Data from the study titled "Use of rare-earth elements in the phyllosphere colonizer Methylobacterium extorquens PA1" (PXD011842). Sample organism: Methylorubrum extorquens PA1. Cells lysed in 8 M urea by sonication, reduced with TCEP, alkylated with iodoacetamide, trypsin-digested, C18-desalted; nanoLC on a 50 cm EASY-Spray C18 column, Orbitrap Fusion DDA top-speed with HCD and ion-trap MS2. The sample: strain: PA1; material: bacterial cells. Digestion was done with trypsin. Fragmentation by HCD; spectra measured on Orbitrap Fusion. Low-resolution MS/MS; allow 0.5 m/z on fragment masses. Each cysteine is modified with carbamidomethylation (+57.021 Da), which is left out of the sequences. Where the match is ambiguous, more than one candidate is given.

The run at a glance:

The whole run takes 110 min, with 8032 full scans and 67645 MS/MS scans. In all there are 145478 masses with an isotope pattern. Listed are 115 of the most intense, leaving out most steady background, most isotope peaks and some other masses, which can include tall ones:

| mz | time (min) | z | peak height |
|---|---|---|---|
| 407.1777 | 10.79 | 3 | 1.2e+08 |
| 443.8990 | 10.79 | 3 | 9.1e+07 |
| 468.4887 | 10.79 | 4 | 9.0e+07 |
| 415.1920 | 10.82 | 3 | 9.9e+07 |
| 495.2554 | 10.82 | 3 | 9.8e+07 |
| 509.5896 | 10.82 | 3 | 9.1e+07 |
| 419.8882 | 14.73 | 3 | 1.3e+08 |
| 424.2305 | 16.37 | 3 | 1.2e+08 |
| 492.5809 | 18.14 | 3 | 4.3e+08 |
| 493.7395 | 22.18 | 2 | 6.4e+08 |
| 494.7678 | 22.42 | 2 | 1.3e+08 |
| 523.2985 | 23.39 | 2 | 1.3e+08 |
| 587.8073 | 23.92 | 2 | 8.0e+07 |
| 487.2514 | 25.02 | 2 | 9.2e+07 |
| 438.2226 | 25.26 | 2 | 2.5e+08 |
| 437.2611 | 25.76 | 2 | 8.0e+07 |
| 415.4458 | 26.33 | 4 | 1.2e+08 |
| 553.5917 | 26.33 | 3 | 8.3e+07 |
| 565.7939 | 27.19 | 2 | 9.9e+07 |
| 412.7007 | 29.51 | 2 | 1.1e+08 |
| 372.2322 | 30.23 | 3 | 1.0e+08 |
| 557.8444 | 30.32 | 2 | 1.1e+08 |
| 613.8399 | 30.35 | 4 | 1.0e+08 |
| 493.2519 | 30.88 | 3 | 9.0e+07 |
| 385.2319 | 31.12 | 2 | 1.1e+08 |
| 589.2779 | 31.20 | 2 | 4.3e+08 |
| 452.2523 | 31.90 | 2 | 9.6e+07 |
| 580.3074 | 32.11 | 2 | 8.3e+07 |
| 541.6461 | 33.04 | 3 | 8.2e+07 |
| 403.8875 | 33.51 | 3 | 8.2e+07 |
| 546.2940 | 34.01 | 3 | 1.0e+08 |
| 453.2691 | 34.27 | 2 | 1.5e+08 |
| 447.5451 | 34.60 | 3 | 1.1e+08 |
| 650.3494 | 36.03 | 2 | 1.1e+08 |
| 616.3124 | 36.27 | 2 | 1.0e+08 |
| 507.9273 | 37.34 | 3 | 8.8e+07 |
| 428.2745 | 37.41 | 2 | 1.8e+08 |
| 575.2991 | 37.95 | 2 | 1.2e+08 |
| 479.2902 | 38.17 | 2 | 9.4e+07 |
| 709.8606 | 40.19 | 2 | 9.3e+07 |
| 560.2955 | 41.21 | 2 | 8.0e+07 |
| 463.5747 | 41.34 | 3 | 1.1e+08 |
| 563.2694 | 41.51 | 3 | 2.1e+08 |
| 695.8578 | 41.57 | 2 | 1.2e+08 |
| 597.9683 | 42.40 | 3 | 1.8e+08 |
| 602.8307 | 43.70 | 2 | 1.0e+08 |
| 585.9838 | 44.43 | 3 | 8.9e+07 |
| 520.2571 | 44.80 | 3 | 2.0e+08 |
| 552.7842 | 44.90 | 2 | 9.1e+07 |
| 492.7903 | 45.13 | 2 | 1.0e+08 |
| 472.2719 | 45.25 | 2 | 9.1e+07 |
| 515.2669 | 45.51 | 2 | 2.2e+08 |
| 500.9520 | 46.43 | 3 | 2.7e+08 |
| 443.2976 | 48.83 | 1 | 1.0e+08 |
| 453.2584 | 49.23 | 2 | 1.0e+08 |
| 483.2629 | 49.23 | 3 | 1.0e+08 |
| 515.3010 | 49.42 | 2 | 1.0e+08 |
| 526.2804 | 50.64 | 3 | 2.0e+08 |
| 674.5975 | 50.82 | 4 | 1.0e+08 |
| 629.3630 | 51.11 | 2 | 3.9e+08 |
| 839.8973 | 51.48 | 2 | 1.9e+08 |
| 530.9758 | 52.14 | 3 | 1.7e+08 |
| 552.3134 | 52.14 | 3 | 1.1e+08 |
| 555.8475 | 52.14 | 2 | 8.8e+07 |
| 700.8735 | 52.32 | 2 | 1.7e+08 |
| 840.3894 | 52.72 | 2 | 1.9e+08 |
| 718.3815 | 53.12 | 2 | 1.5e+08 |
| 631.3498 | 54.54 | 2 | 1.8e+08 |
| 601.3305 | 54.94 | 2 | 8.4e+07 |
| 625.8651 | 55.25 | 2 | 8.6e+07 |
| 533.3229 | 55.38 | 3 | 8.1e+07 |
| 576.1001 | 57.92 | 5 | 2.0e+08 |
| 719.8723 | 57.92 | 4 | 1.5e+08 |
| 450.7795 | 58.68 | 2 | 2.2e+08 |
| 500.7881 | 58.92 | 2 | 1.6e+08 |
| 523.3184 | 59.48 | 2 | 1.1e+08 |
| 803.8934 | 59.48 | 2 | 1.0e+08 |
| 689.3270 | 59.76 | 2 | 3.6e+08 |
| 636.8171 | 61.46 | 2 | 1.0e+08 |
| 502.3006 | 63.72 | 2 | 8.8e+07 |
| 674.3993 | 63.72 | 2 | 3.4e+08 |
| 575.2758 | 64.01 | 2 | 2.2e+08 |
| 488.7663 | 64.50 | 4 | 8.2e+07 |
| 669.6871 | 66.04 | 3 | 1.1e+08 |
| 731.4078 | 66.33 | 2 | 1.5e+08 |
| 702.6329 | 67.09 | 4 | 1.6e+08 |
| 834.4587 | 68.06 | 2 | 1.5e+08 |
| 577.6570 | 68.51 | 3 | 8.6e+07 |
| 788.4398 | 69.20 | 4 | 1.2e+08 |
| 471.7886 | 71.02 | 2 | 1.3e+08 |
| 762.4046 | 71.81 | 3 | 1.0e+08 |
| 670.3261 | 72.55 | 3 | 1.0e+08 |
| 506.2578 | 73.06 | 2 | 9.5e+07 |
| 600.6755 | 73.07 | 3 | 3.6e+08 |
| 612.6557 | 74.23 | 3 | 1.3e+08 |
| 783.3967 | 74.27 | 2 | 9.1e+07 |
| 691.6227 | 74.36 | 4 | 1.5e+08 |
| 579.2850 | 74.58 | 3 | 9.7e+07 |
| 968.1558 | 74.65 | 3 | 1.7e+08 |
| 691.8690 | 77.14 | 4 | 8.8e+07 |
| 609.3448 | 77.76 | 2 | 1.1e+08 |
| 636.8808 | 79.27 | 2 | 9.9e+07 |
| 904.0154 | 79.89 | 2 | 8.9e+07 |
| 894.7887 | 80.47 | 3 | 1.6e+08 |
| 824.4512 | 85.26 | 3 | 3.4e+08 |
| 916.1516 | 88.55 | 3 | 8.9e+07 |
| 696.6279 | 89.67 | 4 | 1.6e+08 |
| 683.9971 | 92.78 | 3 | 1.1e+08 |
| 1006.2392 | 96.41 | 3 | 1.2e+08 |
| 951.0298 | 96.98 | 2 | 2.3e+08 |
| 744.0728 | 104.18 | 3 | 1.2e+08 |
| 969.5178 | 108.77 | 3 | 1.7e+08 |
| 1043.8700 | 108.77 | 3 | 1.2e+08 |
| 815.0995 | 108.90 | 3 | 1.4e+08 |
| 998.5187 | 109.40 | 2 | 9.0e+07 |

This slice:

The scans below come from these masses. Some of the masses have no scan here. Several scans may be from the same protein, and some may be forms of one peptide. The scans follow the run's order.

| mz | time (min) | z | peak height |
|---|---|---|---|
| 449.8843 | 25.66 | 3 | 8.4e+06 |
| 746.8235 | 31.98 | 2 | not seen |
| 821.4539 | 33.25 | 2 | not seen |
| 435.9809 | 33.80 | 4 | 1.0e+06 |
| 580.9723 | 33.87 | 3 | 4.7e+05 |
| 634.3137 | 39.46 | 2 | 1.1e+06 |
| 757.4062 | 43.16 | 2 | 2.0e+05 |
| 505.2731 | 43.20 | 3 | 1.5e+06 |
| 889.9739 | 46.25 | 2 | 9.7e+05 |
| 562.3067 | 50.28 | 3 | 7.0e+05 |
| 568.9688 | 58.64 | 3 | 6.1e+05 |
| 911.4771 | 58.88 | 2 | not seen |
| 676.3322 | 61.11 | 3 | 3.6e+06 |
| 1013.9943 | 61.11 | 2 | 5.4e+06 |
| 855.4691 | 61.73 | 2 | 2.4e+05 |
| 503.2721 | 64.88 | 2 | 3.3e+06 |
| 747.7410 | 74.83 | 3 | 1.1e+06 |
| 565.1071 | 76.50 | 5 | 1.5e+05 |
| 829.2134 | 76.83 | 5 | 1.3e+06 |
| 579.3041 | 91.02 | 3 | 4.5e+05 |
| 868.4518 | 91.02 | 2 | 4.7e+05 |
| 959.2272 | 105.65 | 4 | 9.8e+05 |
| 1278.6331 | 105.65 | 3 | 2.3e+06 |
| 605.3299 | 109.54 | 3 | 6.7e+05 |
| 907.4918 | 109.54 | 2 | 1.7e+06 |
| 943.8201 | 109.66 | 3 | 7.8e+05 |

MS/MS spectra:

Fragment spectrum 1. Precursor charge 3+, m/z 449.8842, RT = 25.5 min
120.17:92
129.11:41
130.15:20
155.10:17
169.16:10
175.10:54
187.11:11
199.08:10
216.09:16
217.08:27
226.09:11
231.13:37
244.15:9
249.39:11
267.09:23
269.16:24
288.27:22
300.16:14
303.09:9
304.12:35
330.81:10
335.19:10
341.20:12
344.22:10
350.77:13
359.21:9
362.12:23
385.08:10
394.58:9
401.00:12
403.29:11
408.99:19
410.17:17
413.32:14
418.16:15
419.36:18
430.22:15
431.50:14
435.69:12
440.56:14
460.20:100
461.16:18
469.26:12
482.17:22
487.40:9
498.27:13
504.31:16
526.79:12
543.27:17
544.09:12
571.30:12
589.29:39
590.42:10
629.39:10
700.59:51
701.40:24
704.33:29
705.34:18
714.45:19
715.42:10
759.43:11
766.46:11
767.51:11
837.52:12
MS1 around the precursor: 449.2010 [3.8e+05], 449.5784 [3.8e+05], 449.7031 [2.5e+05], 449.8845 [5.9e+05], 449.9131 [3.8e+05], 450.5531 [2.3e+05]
Call: DKDALTDEGVER (near certain, 99%)
From: Septum site-determining protein MinD (minD, A0A1S1P9K6, Methylorubrum extorquens)
Annotated peaks: 175.10 = y1 | 216.09 = a2 or b4 2+ | 226.09 = b2-H2O | 231.13 = y4 2+ | 244.15 = b2 | 304.12 = y2 | 359.21 = b3 | 403.29 = y3 or y7 2+ | 430.22 = b4 | 460.20 = y4 | 461.16 = y4 iso1 | 543.27 = b5 | 571.30 = y5-H2O | 589.29 = y5 | 590.42 = y5 iso1 | 704.33 = y6 | 759.43 = b7

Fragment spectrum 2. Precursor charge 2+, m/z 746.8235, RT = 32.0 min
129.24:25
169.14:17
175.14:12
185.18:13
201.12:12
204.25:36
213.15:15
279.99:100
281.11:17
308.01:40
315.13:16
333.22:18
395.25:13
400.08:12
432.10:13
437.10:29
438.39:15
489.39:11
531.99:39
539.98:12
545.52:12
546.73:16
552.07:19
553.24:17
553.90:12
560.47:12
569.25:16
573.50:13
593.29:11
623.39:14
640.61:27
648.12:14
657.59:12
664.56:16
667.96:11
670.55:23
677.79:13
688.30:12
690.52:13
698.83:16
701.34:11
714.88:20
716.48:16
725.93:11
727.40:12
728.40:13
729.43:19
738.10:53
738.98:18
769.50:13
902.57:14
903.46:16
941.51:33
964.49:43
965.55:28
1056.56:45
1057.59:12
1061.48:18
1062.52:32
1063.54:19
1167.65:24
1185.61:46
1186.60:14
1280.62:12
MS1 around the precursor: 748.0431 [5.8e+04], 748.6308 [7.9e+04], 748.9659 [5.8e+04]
Call: CFEDGDVTHVEGK (near certain, 99%)
From: Ribosome-binding ATPase YchF (ychF, B7KNU6, Methylorubrum extorquens)
Annotated peaks: 129.24 = y1-H2O | 204.25 = y2 | 279.99 = a2 | 308.01 = b2 | 333.22 = y3 | 437.10 = b3 | 569.25 = y5 | 593.29 = y11 2+ | 670.55 = y6 | 738.10 = precursor-H2O 2+ | 769.50 = y7 | 941.51 = y9 | 1056.56 = y10 | 1057.59 = y10 iso1 | 1061.48 = b9 | 1185.61 = y11 | 1186.60 = y11 iso1

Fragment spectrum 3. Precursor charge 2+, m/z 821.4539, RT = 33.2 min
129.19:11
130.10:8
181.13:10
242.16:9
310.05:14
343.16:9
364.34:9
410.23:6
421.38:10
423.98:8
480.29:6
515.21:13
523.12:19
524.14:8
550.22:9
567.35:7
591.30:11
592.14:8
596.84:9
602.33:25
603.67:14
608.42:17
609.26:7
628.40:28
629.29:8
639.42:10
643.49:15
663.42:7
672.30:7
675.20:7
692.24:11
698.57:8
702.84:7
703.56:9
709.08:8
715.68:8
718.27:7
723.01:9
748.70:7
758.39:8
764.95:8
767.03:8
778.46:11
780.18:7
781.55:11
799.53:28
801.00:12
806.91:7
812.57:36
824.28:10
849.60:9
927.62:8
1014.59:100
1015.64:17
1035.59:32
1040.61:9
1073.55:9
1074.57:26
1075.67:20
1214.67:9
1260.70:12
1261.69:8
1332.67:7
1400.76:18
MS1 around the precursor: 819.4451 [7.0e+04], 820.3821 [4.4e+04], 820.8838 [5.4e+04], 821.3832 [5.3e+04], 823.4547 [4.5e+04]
Call: LKGETVPMAIPSDRK (near certain, 99%)
From: Septum site-determining protein MinD (minD, A0A1S1P9K6, Methylorubrum extorquens)
Annotated peaks: 129.19 = y1-H2O | 242.16 = b2 | 410.23 = b4-H2O | 602.33 = y5 | 628.40 = b6 | 629.29 = b6 iso1 | 663.42 = y12-H2O 2+ | 672.30 = y12 2+ | 715.68 = y6 | 748.70 = b14 2+ | 764.95 = y14 2+ | 812.57 = precursor-H2O 2+ | 927.62 = b9 | 1014.59 = y9 | 1015.64 = y9 iso1 | 1040.61 = b10 | 1214.67 = y11 | 1400.76 = y13

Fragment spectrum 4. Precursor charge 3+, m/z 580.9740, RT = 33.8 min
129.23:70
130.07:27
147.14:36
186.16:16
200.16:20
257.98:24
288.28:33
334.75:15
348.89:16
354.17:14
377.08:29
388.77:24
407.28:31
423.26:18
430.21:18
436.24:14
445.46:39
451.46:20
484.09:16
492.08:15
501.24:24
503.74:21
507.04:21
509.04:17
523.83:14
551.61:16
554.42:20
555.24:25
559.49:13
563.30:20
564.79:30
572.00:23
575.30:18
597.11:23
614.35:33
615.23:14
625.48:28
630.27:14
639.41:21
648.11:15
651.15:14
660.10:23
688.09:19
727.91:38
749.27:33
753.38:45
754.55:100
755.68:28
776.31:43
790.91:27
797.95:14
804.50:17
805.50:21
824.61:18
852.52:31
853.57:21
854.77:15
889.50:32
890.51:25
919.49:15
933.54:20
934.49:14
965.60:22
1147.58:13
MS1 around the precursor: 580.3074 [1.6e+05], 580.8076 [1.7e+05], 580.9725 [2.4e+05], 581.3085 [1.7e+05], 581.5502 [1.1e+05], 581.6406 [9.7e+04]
Call: GTRAPAAAGVIHTDFEK (near certain, 99%)
From: Ribosome-binding ATPase YchF (ychF, B7KNU6, Methylorubrum extorquens)
Annotated peaks: 129.23 = y1-H2O | 147.14 = y1 | 348.89 = b8 2+ | 388.77 = y6 2+ | 423.26 = y3 | 445.46 = y7 2+ | 554.42 = b6 | 575.30 = precursor-H2O 3+ | 625.48 = b7 | 639.41 = y5 | 660.10 = b14 2+ | 753.38 = b9 | 776.31 = y6 | 797.95 = b16 2+ | 852.52 = b10 | 853.57 = b10 iso1 | 889.50 = y7 | 965.60 = b11

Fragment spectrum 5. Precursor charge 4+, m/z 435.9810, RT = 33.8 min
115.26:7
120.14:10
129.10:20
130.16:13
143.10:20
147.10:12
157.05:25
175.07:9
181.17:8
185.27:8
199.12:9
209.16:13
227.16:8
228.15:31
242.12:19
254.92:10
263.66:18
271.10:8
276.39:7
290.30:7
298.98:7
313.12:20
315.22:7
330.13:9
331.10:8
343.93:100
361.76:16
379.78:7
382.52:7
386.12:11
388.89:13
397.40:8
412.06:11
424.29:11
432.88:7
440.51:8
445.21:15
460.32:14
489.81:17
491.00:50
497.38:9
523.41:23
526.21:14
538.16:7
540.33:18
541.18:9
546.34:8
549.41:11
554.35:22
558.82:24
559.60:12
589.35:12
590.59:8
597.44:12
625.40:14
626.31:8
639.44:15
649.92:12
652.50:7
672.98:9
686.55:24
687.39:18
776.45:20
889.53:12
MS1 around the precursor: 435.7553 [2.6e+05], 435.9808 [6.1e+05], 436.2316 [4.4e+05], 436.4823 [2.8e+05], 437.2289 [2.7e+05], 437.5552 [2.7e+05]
The same neutral mass as scan 4, at another charge and at about the same time. Shared peaks include scan 4's b6, b7, y1, y5, y6, y6 2+ and y7.
Call: GTRAPAAAGVIHTDFEK (near certain, 99%)
From: Ribosome-binding ATPase YchF (ychF, B7KNU6, Methylorubrum extorquens)
Annotated peaks: 120.14 = imm. F | 147.10 = y1 | 276.39 = y2 | 315.22 = b3 | 386.12 = b4 | 388.89 = y6 2+ | 523.41 = y9 2+ | 538.16 = y4 | 554.35 = b6 | 558.82 = y10 2+ | 625.40 = b7 | 626.31 = b7 iso1 | 639.44 = y5 | 776.45 = y6 | 889.53 = y7

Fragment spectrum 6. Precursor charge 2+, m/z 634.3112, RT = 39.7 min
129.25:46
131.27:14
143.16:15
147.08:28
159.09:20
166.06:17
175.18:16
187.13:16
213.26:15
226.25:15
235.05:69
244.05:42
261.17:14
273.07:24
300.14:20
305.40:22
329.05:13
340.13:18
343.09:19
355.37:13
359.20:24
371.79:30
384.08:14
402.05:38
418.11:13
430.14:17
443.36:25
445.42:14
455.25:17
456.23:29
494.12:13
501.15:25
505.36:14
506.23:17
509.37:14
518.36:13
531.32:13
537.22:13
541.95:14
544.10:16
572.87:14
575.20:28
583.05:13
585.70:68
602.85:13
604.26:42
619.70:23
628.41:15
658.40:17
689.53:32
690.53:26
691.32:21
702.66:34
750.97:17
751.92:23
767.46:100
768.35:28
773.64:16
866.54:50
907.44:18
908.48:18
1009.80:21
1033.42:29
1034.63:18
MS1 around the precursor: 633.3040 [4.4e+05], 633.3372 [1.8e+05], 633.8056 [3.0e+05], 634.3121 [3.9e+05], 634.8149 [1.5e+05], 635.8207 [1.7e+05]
Call: ASNEVYADLSAK (near certain, 99%)
From: TRAP transporter substrate-binding protein (KEC54_14330, A0AAX3W8Q1, Methylorubrum extorquens)
Annotated peaks: 129.25 = y1-H2O | 147.08 = y1 | 159.09 = b2 | 273.07 = b3 | 384.08 = b4-H2O | 402.05 = b4 | 418.11 = y4 | 501.15 = b5 | 604.26 = y6 | 767.46 = y7 | 768.35 = y7 iso1 | 866.54 = y8 | 1033.42 = b10-NH3

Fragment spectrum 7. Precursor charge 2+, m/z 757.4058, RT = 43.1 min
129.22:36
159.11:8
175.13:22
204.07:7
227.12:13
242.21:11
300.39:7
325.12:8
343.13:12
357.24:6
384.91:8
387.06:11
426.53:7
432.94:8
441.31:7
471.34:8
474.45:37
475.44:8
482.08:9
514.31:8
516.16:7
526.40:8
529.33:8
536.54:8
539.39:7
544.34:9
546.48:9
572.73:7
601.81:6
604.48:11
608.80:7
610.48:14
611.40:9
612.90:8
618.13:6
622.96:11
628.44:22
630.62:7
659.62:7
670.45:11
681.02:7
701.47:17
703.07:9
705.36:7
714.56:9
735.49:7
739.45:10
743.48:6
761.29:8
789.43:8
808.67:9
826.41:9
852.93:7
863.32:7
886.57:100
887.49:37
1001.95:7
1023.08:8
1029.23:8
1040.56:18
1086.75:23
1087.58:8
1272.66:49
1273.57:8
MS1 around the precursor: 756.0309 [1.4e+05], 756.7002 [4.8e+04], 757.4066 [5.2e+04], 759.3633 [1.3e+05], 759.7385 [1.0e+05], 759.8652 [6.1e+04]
Relative to scan 3, the neutral mass is about 128.10 Da lighter. The peaks in common include that scan's b2, b6 and b10. Moved by the same mass: that scan's y5 to 474.45 (y4 here), y9 to 886.57 (y8 here), y11 to 1086.75 (y10 here), y13 to 1272.66 (y12 here).
Call: LKGETVPMAIPSDR (near certain, 99%)
From: Septum site-determining protein MinD (minD, A0A1S1P9K6, Methylorubrum extorquens)
Annotated peaks: 175.13 = y1 | 242.21 = b2 | 474.45 = y4 | 475.44 = y4 iso1 | 529.33 = b5 | 610.48 = b6-H2O | 612.90 = b12 2+ | 628.44 = b6 | 670.45 = b13 2+ | 789.43 = y7 | 886.57 = y8 | 887.49 = y8 iso1 | 1040.56 = b10 | 1086.75 = y10 | 1087.58 = y10 iso1 | 1272.66 = y12 | 1273.57 = y12 iso1

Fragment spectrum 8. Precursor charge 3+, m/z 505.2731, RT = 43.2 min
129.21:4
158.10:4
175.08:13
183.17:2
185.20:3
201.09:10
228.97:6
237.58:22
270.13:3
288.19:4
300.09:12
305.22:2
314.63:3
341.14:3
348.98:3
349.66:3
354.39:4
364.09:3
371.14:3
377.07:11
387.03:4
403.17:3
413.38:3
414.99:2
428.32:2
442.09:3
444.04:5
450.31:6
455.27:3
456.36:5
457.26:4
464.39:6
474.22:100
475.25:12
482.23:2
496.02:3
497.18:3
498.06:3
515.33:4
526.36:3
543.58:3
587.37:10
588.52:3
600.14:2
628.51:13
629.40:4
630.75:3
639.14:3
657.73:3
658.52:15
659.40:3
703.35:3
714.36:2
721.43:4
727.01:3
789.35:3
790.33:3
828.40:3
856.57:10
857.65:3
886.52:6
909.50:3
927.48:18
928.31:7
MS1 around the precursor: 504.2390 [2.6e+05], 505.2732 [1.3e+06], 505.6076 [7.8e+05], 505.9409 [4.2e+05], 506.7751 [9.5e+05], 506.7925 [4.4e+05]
Same neutral mass as scan 7, in a different charge state and at about the same time. Shared peaks include that scan's b6, y1, y4, y7 and y8.
Call: LKGETVPMAIPSDR (near certain, 99%)
From: Septum site-determining protein MinD (minD, A0A1S1P9K6, Methylorubrum extorquens)
Annotated peaks: 175.08 = y1 | 237.58 = y4 2+ | 377.07 = y3 | 428.32 = b4 | 464.39 = b9 2+ | 474.22 = y4 | 475.25 = y4 iso1 | 587.37 = y5 | 588.52 = y5 iso1 | 628.51 = b6 | 629.40 = b6 iso1 | 658.52 = y6 | 659.40 = y6 iso1 | 789.35 = y7 | 856.57 = b8 | 857.65 = b8 iso1 | 886.52 = y8 | 927.48 = b9 | 928.31 = b9 iso1

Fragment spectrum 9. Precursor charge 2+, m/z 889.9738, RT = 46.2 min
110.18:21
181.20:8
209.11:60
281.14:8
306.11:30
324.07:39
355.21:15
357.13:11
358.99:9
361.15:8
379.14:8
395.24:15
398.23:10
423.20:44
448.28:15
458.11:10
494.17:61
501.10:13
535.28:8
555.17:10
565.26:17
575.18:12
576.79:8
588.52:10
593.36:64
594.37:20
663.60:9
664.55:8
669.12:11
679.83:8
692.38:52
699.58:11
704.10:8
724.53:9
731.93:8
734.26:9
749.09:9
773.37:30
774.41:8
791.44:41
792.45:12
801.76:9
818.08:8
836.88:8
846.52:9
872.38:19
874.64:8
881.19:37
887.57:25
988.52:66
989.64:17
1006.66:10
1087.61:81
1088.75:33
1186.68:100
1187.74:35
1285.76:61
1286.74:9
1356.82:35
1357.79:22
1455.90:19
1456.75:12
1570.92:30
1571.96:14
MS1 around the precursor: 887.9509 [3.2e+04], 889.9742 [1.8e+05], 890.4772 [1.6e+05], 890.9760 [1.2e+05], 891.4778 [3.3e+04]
Call: HADVAVVVTNPEVSSVR (near certain, 99%)
From: Septum site-determining protein MinD (minD, A0A1S1P9K6, Methylorubrum extorquens)
Annotated peaks: 181.20 = a2 | 209.11 = b2 | 306.11 = b3-H2O | 324.07 = b3 | 361.15 = y3 | 395.24 = a4 | 423.20 = b4 | 448.28 = y4 | 494.17 = b5 | 535.28 = y10-H2O 2+ | 565.26 = a6 | 575.18 = b6-H2O | 593.36 = b6 | 594.37 = b6 iso1 | 692.38 = b7 | 773.37 = y7 | 791.44 = b8 | 792.45 = b8 iso1 | 881.19 = precursor-H2O 2+ | 887.57 = y8 | 988.52 = y9 | 989.64 = y9 iso1 | 1006.66 = b10 | 1087.61 = y10 | 1088.75 = y10 iso1 | 1186.68 = y11 | 1187.74 = y11 iso1 | 1285.76 = y12 | 1286.74 = y12 iso1 | 1356.82 = y13 | 1357.79 = y13 iso1 | 1455.90 = y14 | 1456.75 = y14 iso1 | 1570.92 = y15 | 1571.96 = y15 iso1

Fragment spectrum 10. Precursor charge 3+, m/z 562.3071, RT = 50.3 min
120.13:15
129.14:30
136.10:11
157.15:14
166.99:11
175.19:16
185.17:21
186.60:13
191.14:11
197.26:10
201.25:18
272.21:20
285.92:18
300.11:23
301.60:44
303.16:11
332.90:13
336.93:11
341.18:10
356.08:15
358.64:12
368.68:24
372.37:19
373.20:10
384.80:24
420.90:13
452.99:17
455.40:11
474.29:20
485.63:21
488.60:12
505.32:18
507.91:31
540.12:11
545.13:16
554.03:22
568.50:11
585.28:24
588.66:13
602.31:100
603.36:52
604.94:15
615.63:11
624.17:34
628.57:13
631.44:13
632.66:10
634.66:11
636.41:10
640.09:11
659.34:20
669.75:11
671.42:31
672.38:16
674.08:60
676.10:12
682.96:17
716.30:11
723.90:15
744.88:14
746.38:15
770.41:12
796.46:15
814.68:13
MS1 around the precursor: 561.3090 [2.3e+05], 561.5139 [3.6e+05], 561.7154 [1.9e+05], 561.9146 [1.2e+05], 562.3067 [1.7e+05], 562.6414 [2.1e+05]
Call: (+43.01)-LKGETVPMAIPSDRK (very likely, 85%)
From: Septum site-determining protein MinD (minD, A0A1S1P9K6, Methylorubrum extorquens)
Annotated peaks: 129.14 = a1 or y1-H2O | 157.15 = b1 | 301.60 = y5 2+ | 303.16 = y2 | 384.80 = b7 2+ or y7-H2O 2+ | 505.32 = y4 | 507.91 = y9 2+ | 602.31 = y5 | 603.36 = y5 iso1 | 634.66 = b12 2+ | 671.42 = b6

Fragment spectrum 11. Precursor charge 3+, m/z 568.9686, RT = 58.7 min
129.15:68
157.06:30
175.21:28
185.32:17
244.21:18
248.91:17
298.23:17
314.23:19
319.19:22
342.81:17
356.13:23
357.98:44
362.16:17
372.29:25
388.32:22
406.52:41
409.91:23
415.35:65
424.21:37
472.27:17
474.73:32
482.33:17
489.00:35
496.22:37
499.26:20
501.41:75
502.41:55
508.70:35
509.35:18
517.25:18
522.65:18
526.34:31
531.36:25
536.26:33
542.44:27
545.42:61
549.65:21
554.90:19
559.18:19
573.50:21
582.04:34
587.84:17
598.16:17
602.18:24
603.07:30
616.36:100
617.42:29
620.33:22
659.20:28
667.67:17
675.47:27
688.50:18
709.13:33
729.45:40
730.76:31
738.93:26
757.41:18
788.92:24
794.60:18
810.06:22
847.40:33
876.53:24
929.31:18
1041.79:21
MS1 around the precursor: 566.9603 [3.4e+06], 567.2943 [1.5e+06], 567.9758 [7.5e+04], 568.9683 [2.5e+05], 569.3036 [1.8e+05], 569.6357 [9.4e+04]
Call: GADKEAKEFLDLVNR (near certain, 99%)
From: Ribosome-binding ATPase YchF (ychF, B7KNU6, Methylorubrum extorquens)
Annotated peaks: 129.15 = b2 | 175.21 = y1 | 244.21 = b3 | 372.29 = b4 | 388.32 = y3 | 406.52 = b8-H2O 2+ | 415.35 = b8 2+ | 489.00 = b9 2+ | 501.41 = y4 | 526.34 = y13 3+ | 545.42 = b10 2+ | 603.07 = y10 2+ or b11 2+ | 616.36 = y5 | 617.42 = y5 iso1 | 667.67 = y11 2+ | 709.13 = b13 2+ | 729.45 = y6 | 788.92 = y13 2+ | 876.53 = y7

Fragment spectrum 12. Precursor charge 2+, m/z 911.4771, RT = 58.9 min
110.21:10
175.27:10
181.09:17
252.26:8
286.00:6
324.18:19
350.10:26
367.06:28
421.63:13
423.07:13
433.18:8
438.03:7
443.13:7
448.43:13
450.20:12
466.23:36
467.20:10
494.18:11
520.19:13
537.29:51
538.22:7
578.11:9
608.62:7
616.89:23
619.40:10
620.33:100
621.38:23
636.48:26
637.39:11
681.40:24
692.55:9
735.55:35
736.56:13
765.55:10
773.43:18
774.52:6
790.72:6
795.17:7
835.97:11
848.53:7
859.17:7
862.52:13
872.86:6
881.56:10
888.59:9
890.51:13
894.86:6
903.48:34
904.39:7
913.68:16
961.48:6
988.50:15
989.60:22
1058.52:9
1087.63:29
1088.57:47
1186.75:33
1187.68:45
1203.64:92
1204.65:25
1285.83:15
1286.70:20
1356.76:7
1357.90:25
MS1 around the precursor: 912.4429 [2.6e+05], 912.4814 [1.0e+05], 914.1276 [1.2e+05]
Relative to scan 9, the neutral mass is about 43.01 Da heavier. The peaks in common include scan 9's y4, y7, y9, y10, y11 and y12. Shifted by that mass: scan 9's b2 to 252.26, b3 to 367.06, b4 to 466.23, b5 to 537.29, b6 to 636.48.
Call: (+43.01)-HADVAVVVTNPEVSSVR (very likely, 90%)
From: Septum site-determining protein MinD (minD, A0A1S1P9K6, Methylorubrum extorquens)
Annotated peaks: 110.21 = imm. H | 175.27 = y1 | 181.09 = b1 | 252.26 = b2 | 350.10 = b3-NH3 | 367.06 = b3 | 448.43 = y4 | 466.23 = b4 | 467.20 = b4 iso1 | 537.29 = b5 | 538.22 = b5 iso1 | 636.48 = b6 | 637.39 = b6 iso1 | 735.55 = b7 | 736.56 = b7 iso1 | 773.43 = y7 | 774.52 = y7 iso1 | 988.50 = y9 | 1087.63 = y10 | 1186.75 = y11 | 1285.83 = y12

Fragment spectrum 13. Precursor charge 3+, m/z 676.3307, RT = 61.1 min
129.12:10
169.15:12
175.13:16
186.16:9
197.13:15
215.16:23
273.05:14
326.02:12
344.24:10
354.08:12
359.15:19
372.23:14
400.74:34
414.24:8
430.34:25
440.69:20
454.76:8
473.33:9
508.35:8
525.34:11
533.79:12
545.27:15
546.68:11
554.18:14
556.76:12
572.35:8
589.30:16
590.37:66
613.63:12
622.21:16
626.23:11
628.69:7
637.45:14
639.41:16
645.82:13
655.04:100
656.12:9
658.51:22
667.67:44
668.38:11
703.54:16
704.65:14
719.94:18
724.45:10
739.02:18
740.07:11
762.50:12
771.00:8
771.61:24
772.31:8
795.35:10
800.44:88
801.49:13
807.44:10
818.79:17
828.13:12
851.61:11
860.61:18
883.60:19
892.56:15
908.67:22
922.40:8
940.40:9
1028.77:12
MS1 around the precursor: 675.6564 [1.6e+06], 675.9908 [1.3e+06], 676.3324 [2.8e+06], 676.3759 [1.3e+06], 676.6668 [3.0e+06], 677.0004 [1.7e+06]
Call: ASNVGCPVTLNNPLCAPSR (near certain, 98%)
From: Septum site-determining protein MinD (minD, A0A1S1P9K6, Methylorubrum extorquens)
Annotated peaks: 175.13 = y1 | 359.15 = y3 | 372.23 = b4 | 400.74 = y7 2+ | 430.34 = y4 | 589.30 = b6 | 590.37 = y5 | 622.21 = y11 2+ | 668.38 = b7-H2O | 703.54 = y6 | 800.44 = y7 | 801.49 = y7 iso1 | 883.60 = b17 2+

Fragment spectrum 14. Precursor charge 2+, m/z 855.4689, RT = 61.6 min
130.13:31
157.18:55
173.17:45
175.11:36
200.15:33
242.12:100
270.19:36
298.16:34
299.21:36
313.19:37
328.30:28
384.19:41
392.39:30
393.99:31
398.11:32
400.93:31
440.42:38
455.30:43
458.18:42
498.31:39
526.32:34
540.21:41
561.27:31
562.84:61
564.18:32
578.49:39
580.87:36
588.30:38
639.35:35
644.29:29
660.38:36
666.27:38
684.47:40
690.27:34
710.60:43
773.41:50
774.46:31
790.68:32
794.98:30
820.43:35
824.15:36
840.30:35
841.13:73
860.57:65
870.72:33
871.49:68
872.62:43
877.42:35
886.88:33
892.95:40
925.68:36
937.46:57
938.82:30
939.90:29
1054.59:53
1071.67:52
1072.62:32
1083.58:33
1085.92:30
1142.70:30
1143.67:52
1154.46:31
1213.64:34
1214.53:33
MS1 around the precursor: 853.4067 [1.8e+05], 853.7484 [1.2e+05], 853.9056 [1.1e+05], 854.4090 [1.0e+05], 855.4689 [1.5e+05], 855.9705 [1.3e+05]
Call: AILQAAAAQVNADVQAR (near certain, 99%)
From: TRAP transporter substrate-binding protein (KEC54_14330, A0AAX3W8Q1, Methylorubrum extorquens)
Annotated peaks: 157.18 = a2 or y1-H2O | 175.11 = y1 | 270.19 = a3 | 298.16 = b3 | 455.30 = y4-H2O | 588.30 = y5 | 639.35 = b7 | 710.60 = b8 | 773.41 = y7 | 774.46 = y7 iso1 | 937.46 = b10 | 1071.67 = y10 | 1072.62 = y10 iso1 | 1142.70 = y11 | 1213.64 = y12

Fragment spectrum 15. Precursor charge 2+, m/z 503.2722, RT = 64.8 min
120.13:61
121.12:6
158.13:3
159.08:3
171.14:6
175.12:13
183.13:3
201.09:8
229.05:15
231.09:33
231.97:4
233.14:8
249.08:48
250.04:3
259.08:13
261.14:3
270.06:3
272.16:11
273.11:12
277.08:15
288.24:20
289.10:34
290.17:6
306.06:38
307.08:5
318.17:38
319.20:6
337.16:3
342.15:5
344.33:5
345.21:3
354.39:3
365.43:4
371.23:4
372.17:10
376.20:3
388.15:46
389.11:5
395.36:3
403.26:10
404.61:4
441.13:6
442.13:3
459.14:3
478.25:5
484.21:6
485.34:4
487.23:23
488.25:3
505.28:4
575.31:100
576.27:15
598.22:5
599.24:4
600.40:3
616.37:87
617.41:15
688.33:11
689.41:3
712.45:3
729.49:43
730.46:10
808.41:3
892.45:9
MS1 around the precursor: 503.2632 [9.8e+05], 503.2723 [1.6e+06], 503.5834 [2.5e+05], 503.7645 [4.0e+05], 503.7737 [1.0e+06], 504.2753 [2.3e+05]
Against scan 11, the neutral mass is about 699.35 Da lighter. Recurring here: that scan's y1, y3, y5 and y6.
Call: EFLDLVNR (very likely, 95%)
From: Ribosome-binding ATPase YchF (ychF, B7KNU6, Methylorubrum extorquens)
Annotated peaks: 120.13 = imm. F | 158.13 = y1-NH3 | 175.12 = y1 | 249.08 = a2 | 259.08 = b2-H2O | 272.16 = y2-NH3 | 277.08 = b2 | 289.10 = y2 | 371.23 = y3-NH3 | 372.17 = b3-H2O | 388.15 = y3 | 389.11 = y3 iso1 | 484.21 = y4-NH3 | 487.23 = b4-H2O | 488.25 = b4-H2O iso1 | 505.28 = b4 | 598.22 = y5-H2O | 616.37 = y5 | 617.41 = y5 iso1 | 712.45 = y6-NH3 | 729.49 = y6 | 730.46 = y6 iso1

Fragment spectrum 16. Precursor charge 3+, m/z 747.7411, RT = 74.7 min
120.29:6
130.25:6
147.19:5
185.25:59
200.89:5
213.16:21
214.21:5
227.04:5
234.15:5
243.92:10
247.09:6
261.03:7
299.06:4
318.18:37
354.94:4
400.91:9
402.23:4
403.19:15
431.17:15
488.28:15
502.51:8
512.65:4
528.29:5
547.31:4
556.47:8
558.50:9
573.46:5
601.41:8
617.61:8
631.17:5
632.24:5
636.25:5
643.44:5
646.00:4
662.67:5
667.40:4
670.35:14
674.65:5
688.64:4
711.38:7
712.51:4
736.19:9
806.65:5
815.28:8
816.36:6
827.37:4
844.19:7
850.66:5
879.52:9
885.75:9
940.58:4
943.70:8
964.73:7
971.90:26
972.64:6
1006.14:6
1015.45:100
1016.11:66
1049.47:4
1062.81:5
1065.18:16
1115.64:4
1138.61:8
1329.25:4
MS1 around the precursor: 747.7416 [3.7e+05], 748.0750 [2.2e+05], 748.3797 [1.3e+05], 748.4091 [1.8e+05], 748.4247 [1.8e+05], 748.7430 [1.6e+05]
Call: LVSGGAQLRPFPQEVMEAALK (very likely, 90%)
From: TRAP transporter substrate-binding protein (KEC54_14330, A0AAX3W8Q1, Methylorubrum extorquens)
Annotated peaks: 147.19 = y1 | 185.25 = a2 | 213.16 = b2 | 402.23 = y4 | 558.50 = y10 2+ | 815.28 = y14 2+ | 971.90 = y18 2+ | 1015.45 = y19 2+ | 1115.64 = y10

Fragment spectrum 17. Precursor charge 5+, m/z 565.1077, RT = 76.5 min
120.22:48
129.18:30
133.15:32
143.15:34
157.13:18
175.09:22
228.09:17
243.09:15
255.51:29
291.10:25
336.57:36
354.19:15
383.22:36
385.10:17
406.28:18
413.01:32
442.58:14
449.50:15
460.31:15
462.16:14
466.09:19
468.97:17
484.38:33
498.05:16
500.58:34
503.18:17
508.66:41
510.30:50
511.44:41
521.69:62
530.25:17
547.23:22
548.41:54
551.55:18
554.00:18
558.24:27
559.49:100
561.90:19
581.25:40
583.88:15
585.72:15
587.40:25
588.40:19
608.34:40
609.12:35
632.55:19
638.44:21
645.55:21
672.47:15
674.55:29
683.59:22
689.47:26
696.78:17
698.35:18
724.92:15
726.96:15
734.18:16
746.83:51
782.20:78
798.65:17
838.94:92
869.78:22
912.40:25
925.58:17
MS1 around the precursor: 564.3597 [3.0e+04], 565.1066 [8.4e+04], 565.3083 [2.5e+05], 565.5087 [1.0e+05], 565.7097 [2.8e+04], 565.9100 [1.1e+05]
Call: GASKGEGLGNQFLANIREVDAIAHVVR (near certain, 99%)
From: Ribosome-binding ATPase YchF (ychF, B7KNU6, Methylorubrum extorquens)
Annotated peaks: 120.22 = imm. F | 129.18 = b2 | 157.13 = y1-H2O | 175.09 = y1 | 383.22 = b5-H2O or y7 2+ | 500.58 = b11 2+ | 510.30 = y4 | 521.69 = y14 3+ | 530.25 = b6 | 559.49 = y15 3+ | 581.25 = y5 | 587.40 = b7 | 608.34 = y16 3+ | 689.47 = y12 2+ or y18 3+ | 746.83 = y13 2+ | 782.20 = y14 2+ | 838.94 = y15 2+ | 869.78 = y24 3+ | 912.40 = y16 2+

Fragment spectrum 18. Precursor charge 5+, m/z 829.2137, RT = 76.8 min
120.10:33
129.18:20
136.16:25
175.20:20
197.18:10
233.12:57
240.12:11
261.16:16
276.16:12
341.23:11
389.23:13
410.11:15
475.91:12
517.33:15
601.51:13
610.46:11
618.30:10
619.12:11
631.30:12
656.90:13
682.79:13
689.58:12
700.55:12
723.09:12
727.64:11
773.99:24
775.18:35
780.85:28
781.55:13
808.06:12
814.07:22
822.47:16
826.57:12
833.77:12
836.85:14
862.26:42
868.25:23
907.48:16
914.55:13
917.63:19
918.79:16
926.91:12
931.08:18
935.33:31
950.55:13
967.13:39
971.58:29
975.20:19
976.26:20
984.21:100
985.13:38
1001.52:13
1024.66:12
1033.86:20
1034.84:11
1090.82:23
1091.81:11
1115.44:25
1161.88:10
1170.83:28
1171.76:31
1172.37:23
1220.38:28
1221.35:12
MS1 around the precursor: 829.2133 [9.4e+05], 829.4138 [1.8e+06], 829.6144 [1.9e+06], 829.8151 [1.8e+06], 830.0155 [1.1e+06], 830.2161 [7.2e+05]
Call: LFQQLGLMTAKPVLYVCNVDEGDADKGNDKSQAVFDR (near certain, 99%)
From: Ribosome-binding ATPase YchF (ychF, B7KNU6, Methylorubrum extorquens)
Annotated peaks: 120.10 = imm. F | 136.16 = imm. Y | 175.20 = y1 | 233.12 = a2 | 261.16 = b2 | 389.23 = b3 | 475.91 = y8 2+ | 517.33 = b4 | 689.58 = y19 3+ | 727.64 = y20 3+ | 780.85 = y21 3+ | 822.47 = y7 | 862.26 = y16 2+ or y23-H2O 3+ | 868.25 = y23 3+ | 914.55 = b8-NH3 | 950.55 = y8 | 984.21 = y18 2+ | 1033.86 = y19 2+ | 1090.82 = y20 2+ | 1170.83 = y21 2+ | 1171.76 = y32 3+ | 1220.38 = y22 2+

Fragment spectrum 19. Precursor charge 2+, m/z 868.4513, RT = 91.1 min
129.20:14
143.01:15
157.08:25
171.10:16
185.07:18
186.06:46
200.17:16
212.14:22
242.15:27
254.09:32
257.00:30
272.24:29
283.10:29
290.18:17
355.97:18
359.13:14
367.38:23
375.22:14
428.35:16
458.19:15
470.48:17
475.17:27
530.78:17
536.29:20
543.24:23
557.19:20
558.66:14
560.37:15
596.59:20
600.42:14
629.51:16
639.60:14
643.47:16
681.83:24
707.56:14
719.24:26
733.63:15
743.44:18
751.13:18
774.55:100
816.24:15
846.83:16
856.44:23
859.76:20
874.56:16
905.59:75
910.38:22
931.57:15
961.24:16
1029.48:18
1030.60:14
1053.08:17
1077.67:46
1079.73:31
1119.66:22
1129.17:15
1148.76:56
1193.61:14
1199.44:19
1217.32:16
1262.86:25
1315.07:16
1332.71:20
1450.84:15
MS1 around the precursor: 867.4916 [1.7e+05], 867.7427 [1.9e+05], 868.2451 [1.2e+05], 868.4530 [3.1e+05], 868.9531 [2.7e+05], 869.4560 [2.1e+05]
Call: NAAFALATAMPFGLNAR (near certain, 99%)
From: TRAP transporter substrate-binding protein (KEC54_14330, A0AAX3W8Q1, Methylorubrum extorquens)
Annotated peaks: 186.06 = b2 | 458.19 = b5-NH3 | 475.17 = b5 | 560.37 = a6 | 743.44 = b8-NH3 | 774.55 = y7 | 859.76 = precursor-H2O 2+ | 905.59 = y8 | 1077.67 = y10 | 1148.76 = y11 | 1332.71 = y13

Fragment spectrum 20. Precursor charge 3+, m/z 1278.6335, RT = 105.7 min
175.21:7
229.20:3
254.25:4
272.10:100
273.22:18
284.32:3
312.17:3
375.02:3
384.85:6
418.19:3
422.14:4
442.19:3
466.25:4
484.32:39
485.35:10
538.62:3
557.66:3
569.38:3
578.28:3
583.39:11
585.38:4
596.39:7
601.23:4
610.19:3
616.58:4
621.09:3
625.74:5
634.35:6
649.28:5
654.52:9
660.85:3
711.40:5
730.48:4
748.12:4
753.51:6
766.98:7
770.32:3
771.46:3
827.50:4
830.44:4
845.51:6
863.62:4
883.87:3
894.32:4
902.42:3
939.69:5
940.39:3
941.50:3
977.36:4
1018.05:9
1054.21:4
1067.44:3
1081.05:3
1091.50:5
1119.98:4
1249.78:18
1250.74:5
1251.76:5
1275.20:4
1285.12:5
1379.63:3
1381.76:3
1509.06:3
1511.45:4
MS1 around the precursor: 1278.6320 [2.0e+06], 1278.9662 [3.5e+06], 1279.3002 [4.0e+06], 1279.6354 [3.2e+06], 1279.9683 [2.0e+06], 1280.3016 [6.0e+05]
Call: STLFNALTQTAAAQAANYPFCTIEPNVGEVAVPDPR (very likely, 90%)
From: Ribosome-binding ATPase YchF (ychF, B7KNU6, Methylorubrum extorquens)
Annotated peaks: 175.21 = y1 | 254.25 = y2-H2O | 272.10 = y2 | 284.32 = b3-H2O | 466.25 = y4-H2O | 484.32 = y4 | 485.35 = y4 iso1 | 583.39 = y5 | 634.35 = b6 | 654.52 = y6 | 730.48 = b7-NH3 | 753.51 = y7 | 830.44 = b8-H2O | 939.69 = y9 | 1249.78 = y12 | 1250.74 = y12 iso1

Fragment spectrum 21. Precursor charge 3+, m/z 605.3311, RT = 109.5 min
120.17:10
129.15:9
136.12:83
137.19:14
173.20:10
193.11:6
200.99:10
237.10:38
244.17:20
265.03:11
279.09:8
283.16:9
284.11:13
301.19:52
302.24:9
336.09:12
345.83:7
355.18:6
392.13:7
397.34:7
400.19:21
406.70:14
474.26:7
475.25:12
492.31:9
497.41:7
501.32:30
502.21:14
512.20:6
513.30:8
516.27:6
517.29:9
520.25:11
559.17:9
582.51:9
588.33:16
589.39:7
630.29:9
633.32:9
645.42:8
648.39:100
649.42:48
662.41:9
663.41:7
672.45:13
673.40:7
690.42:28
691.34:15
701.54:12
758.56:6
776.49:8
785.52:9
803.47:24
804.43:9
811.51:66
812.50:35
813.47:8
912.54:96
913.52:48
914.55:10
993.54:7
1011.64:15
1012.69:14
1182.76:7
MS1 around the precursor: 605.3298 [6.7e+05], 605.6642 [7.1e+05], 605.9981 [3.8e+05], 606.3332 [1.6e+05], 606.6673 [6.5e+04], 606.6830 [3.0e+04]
Call: AGYDLLGLVTYFTVGPK (near certain, 99%)
From: Ribosome-binding ATPase YchF (ychF, B7KNU6, Methylorubrum extorquens)
Annotated peaks: 120.17 = imm. F | 129.15 = b2 or y1-H2O | 136.12 = imm. Y | 244.17 = y2 | 283.16 = y3-H2O | 284.11 = y3-NH3 | 301.19 = y3 | 345.83 = b7 2+ | 400.19 = y4 | 492.31 = a5 | 497.41 = y9-H2O 2+ | 501.32 = y5 | 520.25 = b5 | 582.51 = y11-H2O 2+ | 630.29 = y6-H2O | 633.32 = b6 | 648.39 = y6 | 649.42 = y6 iso1 | 662.41 = a7 | 690.42 = b7 | 691.34 = b7 iso1 | 803.47 = b8 | 804.43 = b8 iso1 | 811.51 = y7 | 812.50 = y7 iso1 | 912.54 = y8 | 913.52 = y8 iso1 | 993.54 = y9-H2O | 1011.64 = y9

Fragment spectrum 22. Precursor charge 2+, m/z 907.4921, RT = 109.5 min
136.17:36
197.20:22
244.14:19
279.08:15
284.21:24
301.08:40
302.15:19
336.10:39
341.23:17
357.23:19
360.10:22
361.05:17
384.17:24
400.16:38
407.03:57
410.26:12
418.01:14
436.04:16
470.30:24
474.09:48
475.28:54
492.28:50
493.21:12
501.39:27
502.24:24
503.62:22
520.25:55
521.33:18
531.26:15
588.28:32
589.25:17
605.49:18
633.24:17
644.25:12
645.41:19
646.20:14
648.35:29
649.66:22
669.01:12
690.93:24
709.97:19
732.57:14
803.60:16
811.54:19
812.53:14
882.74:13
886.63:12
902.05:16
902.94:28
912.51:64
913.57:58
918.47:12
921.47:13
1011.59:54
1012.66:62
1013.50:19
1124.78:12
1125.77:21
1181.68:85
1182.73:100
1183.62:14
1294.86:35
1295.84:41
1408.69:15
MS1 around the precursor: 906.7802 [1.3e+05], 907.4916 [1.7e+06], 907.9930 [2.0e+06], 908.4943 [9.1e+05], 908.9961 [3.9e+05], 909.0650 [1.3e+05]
The same neutral mass as scan 21, at another charge and at about the same time. Shared peaks include that scan's y2, y3, y4, y5, y6, y7, y8 and y9.
Call: AGYDLLGLVTYFTVGPK (near certain, 99%)
From: Ribosome-binding ATPase YchF (ychF, B7KNU6, Methylorubrum extorquens)
Annotated peaks: 136.17 = imm. Y | 244.14 = y2 | 284.21 = y3-NH3 | 301.08 = y3 | 400.16 = y4 | 407.03 = b4 | 492.28 = a5 | 501.39 = y5 | 520.25 = b5 | 521.33 = b5 iso1 | 605.49 = a6 | 633.24 = b6 | 648.35 = y6 | 803.60 = b8 | 811.54 = y7 | 912.51 = y8 | 1011.59 = y9 | 1124.78 = y10 | 1181.68 = y11 | 1294.86 = y12

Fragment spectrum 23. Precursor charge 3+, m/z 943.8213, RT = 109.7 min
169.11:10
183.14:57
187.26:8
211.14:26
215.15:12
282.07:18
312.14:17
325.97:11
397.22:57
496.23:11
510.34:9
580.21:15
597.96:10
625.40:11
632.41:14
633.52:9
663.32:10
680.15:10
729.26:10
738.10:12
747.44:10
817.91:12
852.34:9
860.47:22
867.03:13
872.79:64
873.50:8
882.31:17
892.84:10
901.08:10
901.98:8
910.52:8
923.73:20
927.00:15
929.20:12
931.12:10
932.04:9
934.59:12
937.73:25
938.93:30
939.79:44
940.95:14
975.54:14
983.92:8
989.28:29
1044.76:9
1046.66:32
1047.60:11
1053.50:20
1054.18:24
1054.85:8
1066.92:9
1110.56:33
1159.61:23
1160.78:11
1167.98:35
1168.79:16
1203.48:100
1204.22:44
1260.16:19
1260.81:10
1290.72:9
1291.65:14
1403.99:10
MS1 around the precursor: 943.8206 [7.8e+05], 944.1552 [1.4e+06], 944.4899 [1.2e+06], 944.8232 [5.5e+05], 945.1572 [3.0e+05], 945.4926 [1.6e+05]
Call: VDPIADIETIETELMLADLDSLEKR (near certain, 99%)
From: Ribosome-binding ATPase YchF (ychF, B7KNU6, Methylorubrum extorquens)
Annotated peaks: 215.15 = b2 | 312.14 = b3 | 397.22 = a4 | 496.23 = b5 | 632.41 = y5 | 747.44 = y6 | 817.91 = y14 2+ | 860.47 = y7 | 872.79 = y23 3+ | 882.31 = y15 2+ | 892.84 = b16 2+ | 938.93 = y16 2+ | 975.54 = y8 | 989.28 = y17 2+ | 1046.66 = y9 | 1047.60 = y9 iso1 | 1053.50 = y18 2+ | 1110.56 = y19 2+ | 1159.61 = y10 | 1160.78 = y10 iso1 | 1167.98 = y20 2+ | 1203.48 = y21 2+ | 1290.72 = y11

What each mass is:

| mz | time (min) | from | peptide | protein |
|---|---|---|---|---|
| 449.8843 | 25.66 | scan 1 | DKDALTDEGVER | minD |
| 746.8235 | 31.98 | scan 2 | CFEDGDVTHVEGK | ychF |
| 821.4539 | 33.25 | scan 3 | LKGETVPMAIPSDRK | minD |
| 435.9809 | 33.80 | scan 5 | GTRAPAAAGVIHTDFEK | ychF |
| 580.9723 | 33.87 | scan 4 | GTRAPAAAGVIHTDFEK | ychF |
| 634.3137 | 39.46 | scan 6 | ASNEVYADLSAK | TRAP transporter substrate-binding protein (A0AAX3W8Q1) |
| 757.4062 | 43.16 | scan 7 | LKGETVPMAIPSDR | minD |
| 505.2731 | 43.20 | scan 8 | LKGETVPMAIPSDR | minD |
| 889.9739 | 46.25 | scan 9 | HADVAVVVTNPEVSSVR | minD |
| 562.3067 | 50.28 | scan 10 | (+43.01)-LKGETVPMAIPSDRK | minD |
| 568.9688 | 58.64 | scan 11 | GADKEAKEFLDLVNR | ychF |
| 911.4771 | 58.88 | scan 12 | (+43.01)-HADVAVVVTNPEVSSVR | minD |
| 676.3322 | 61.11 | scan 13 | ASNVGCPVTLNNPLCAPSR | minD |
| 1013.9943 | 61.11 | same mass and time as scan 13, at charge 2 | ASNVGCPVTLNNPLCAPSR | minD |
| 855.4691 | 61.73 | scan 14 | AILQAAAAQVNADVQAR | TRAP transporter substrate-binding protein (A0AAX3W8Q1) |
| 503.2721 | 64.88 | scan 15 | EFLDLVNR | ychF |
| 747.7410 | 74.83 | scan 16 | LVSGGAQLRPFPQEVMEAALK | TRAP transporter substrate-binding protein (A0AAX3W8Q1) |
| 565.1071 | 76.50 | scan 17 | GASKGEGLGNQFLANIREVDAIAHVVR | ychF |
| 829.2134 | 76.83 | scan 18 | LFQQLGLMTAKPVLYVCNVDEGDADKGNDKSQAVFDR | ychF |
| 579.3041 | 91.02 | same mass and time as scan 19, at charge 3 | NAAFALATAMPFGLNAR | TRAP transporter substrate-binding protein (A0AAX3W8Q1) |
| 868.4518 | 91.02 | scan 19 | NAAFALATAMPFGLNAR | TRAP transporter substrate-binding protein (A0AAX3W8Q1) |
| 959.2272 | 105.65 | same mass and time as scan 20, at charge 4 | STLFNALTQTAAAQAANYPFCTIEPNVGEVAVPDPR | ychF |
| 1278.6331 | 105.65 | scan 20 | STLFNALTQTAAAQAANYPFCTIEPNVGEVAVPDPR | ychF |
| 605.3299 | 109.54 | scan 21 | AGYDLLGLVTYFTVGPK | ychF |
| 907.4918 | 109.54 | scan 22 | AGYDLLGLVTYFTVGPK | ychF |
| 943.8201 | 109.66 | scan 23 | VDPIADIETIETELMLADLDSLEKR | ychF |

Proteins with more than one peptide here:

- Scans 1, 3, 7, 8, 9, 10, 12 and 13: 5 peptides of Septum site-determining protein MinD (minD, A0A1S1P9K6, Methylorubrum extorquens). These scans cover residues 93-104, 134-150, 218-236 and 245-259 of its 271 residues.
- Scans 2, 4, 5, 11, 15, 17, 18, 20, 21, 22 and 23: 9 peptides of Ribosome-binding ATPase YchF (ychF, B7KNU6, Methylorubrum extorquens). These scans cover residues 16-51, 80-144, 154-168, 191-227, 274-290 and 300-316 of its 365 residues.
- Scans 6, 14, 16 and 19: 4 peptides of TRAP transporter substrate-binding protein (KEC54_14330, A0AAX3W8Q1, Methylorubrum extorquens). These scans cover residues 115-131, 273-289 and 301-333 of its 373 residues.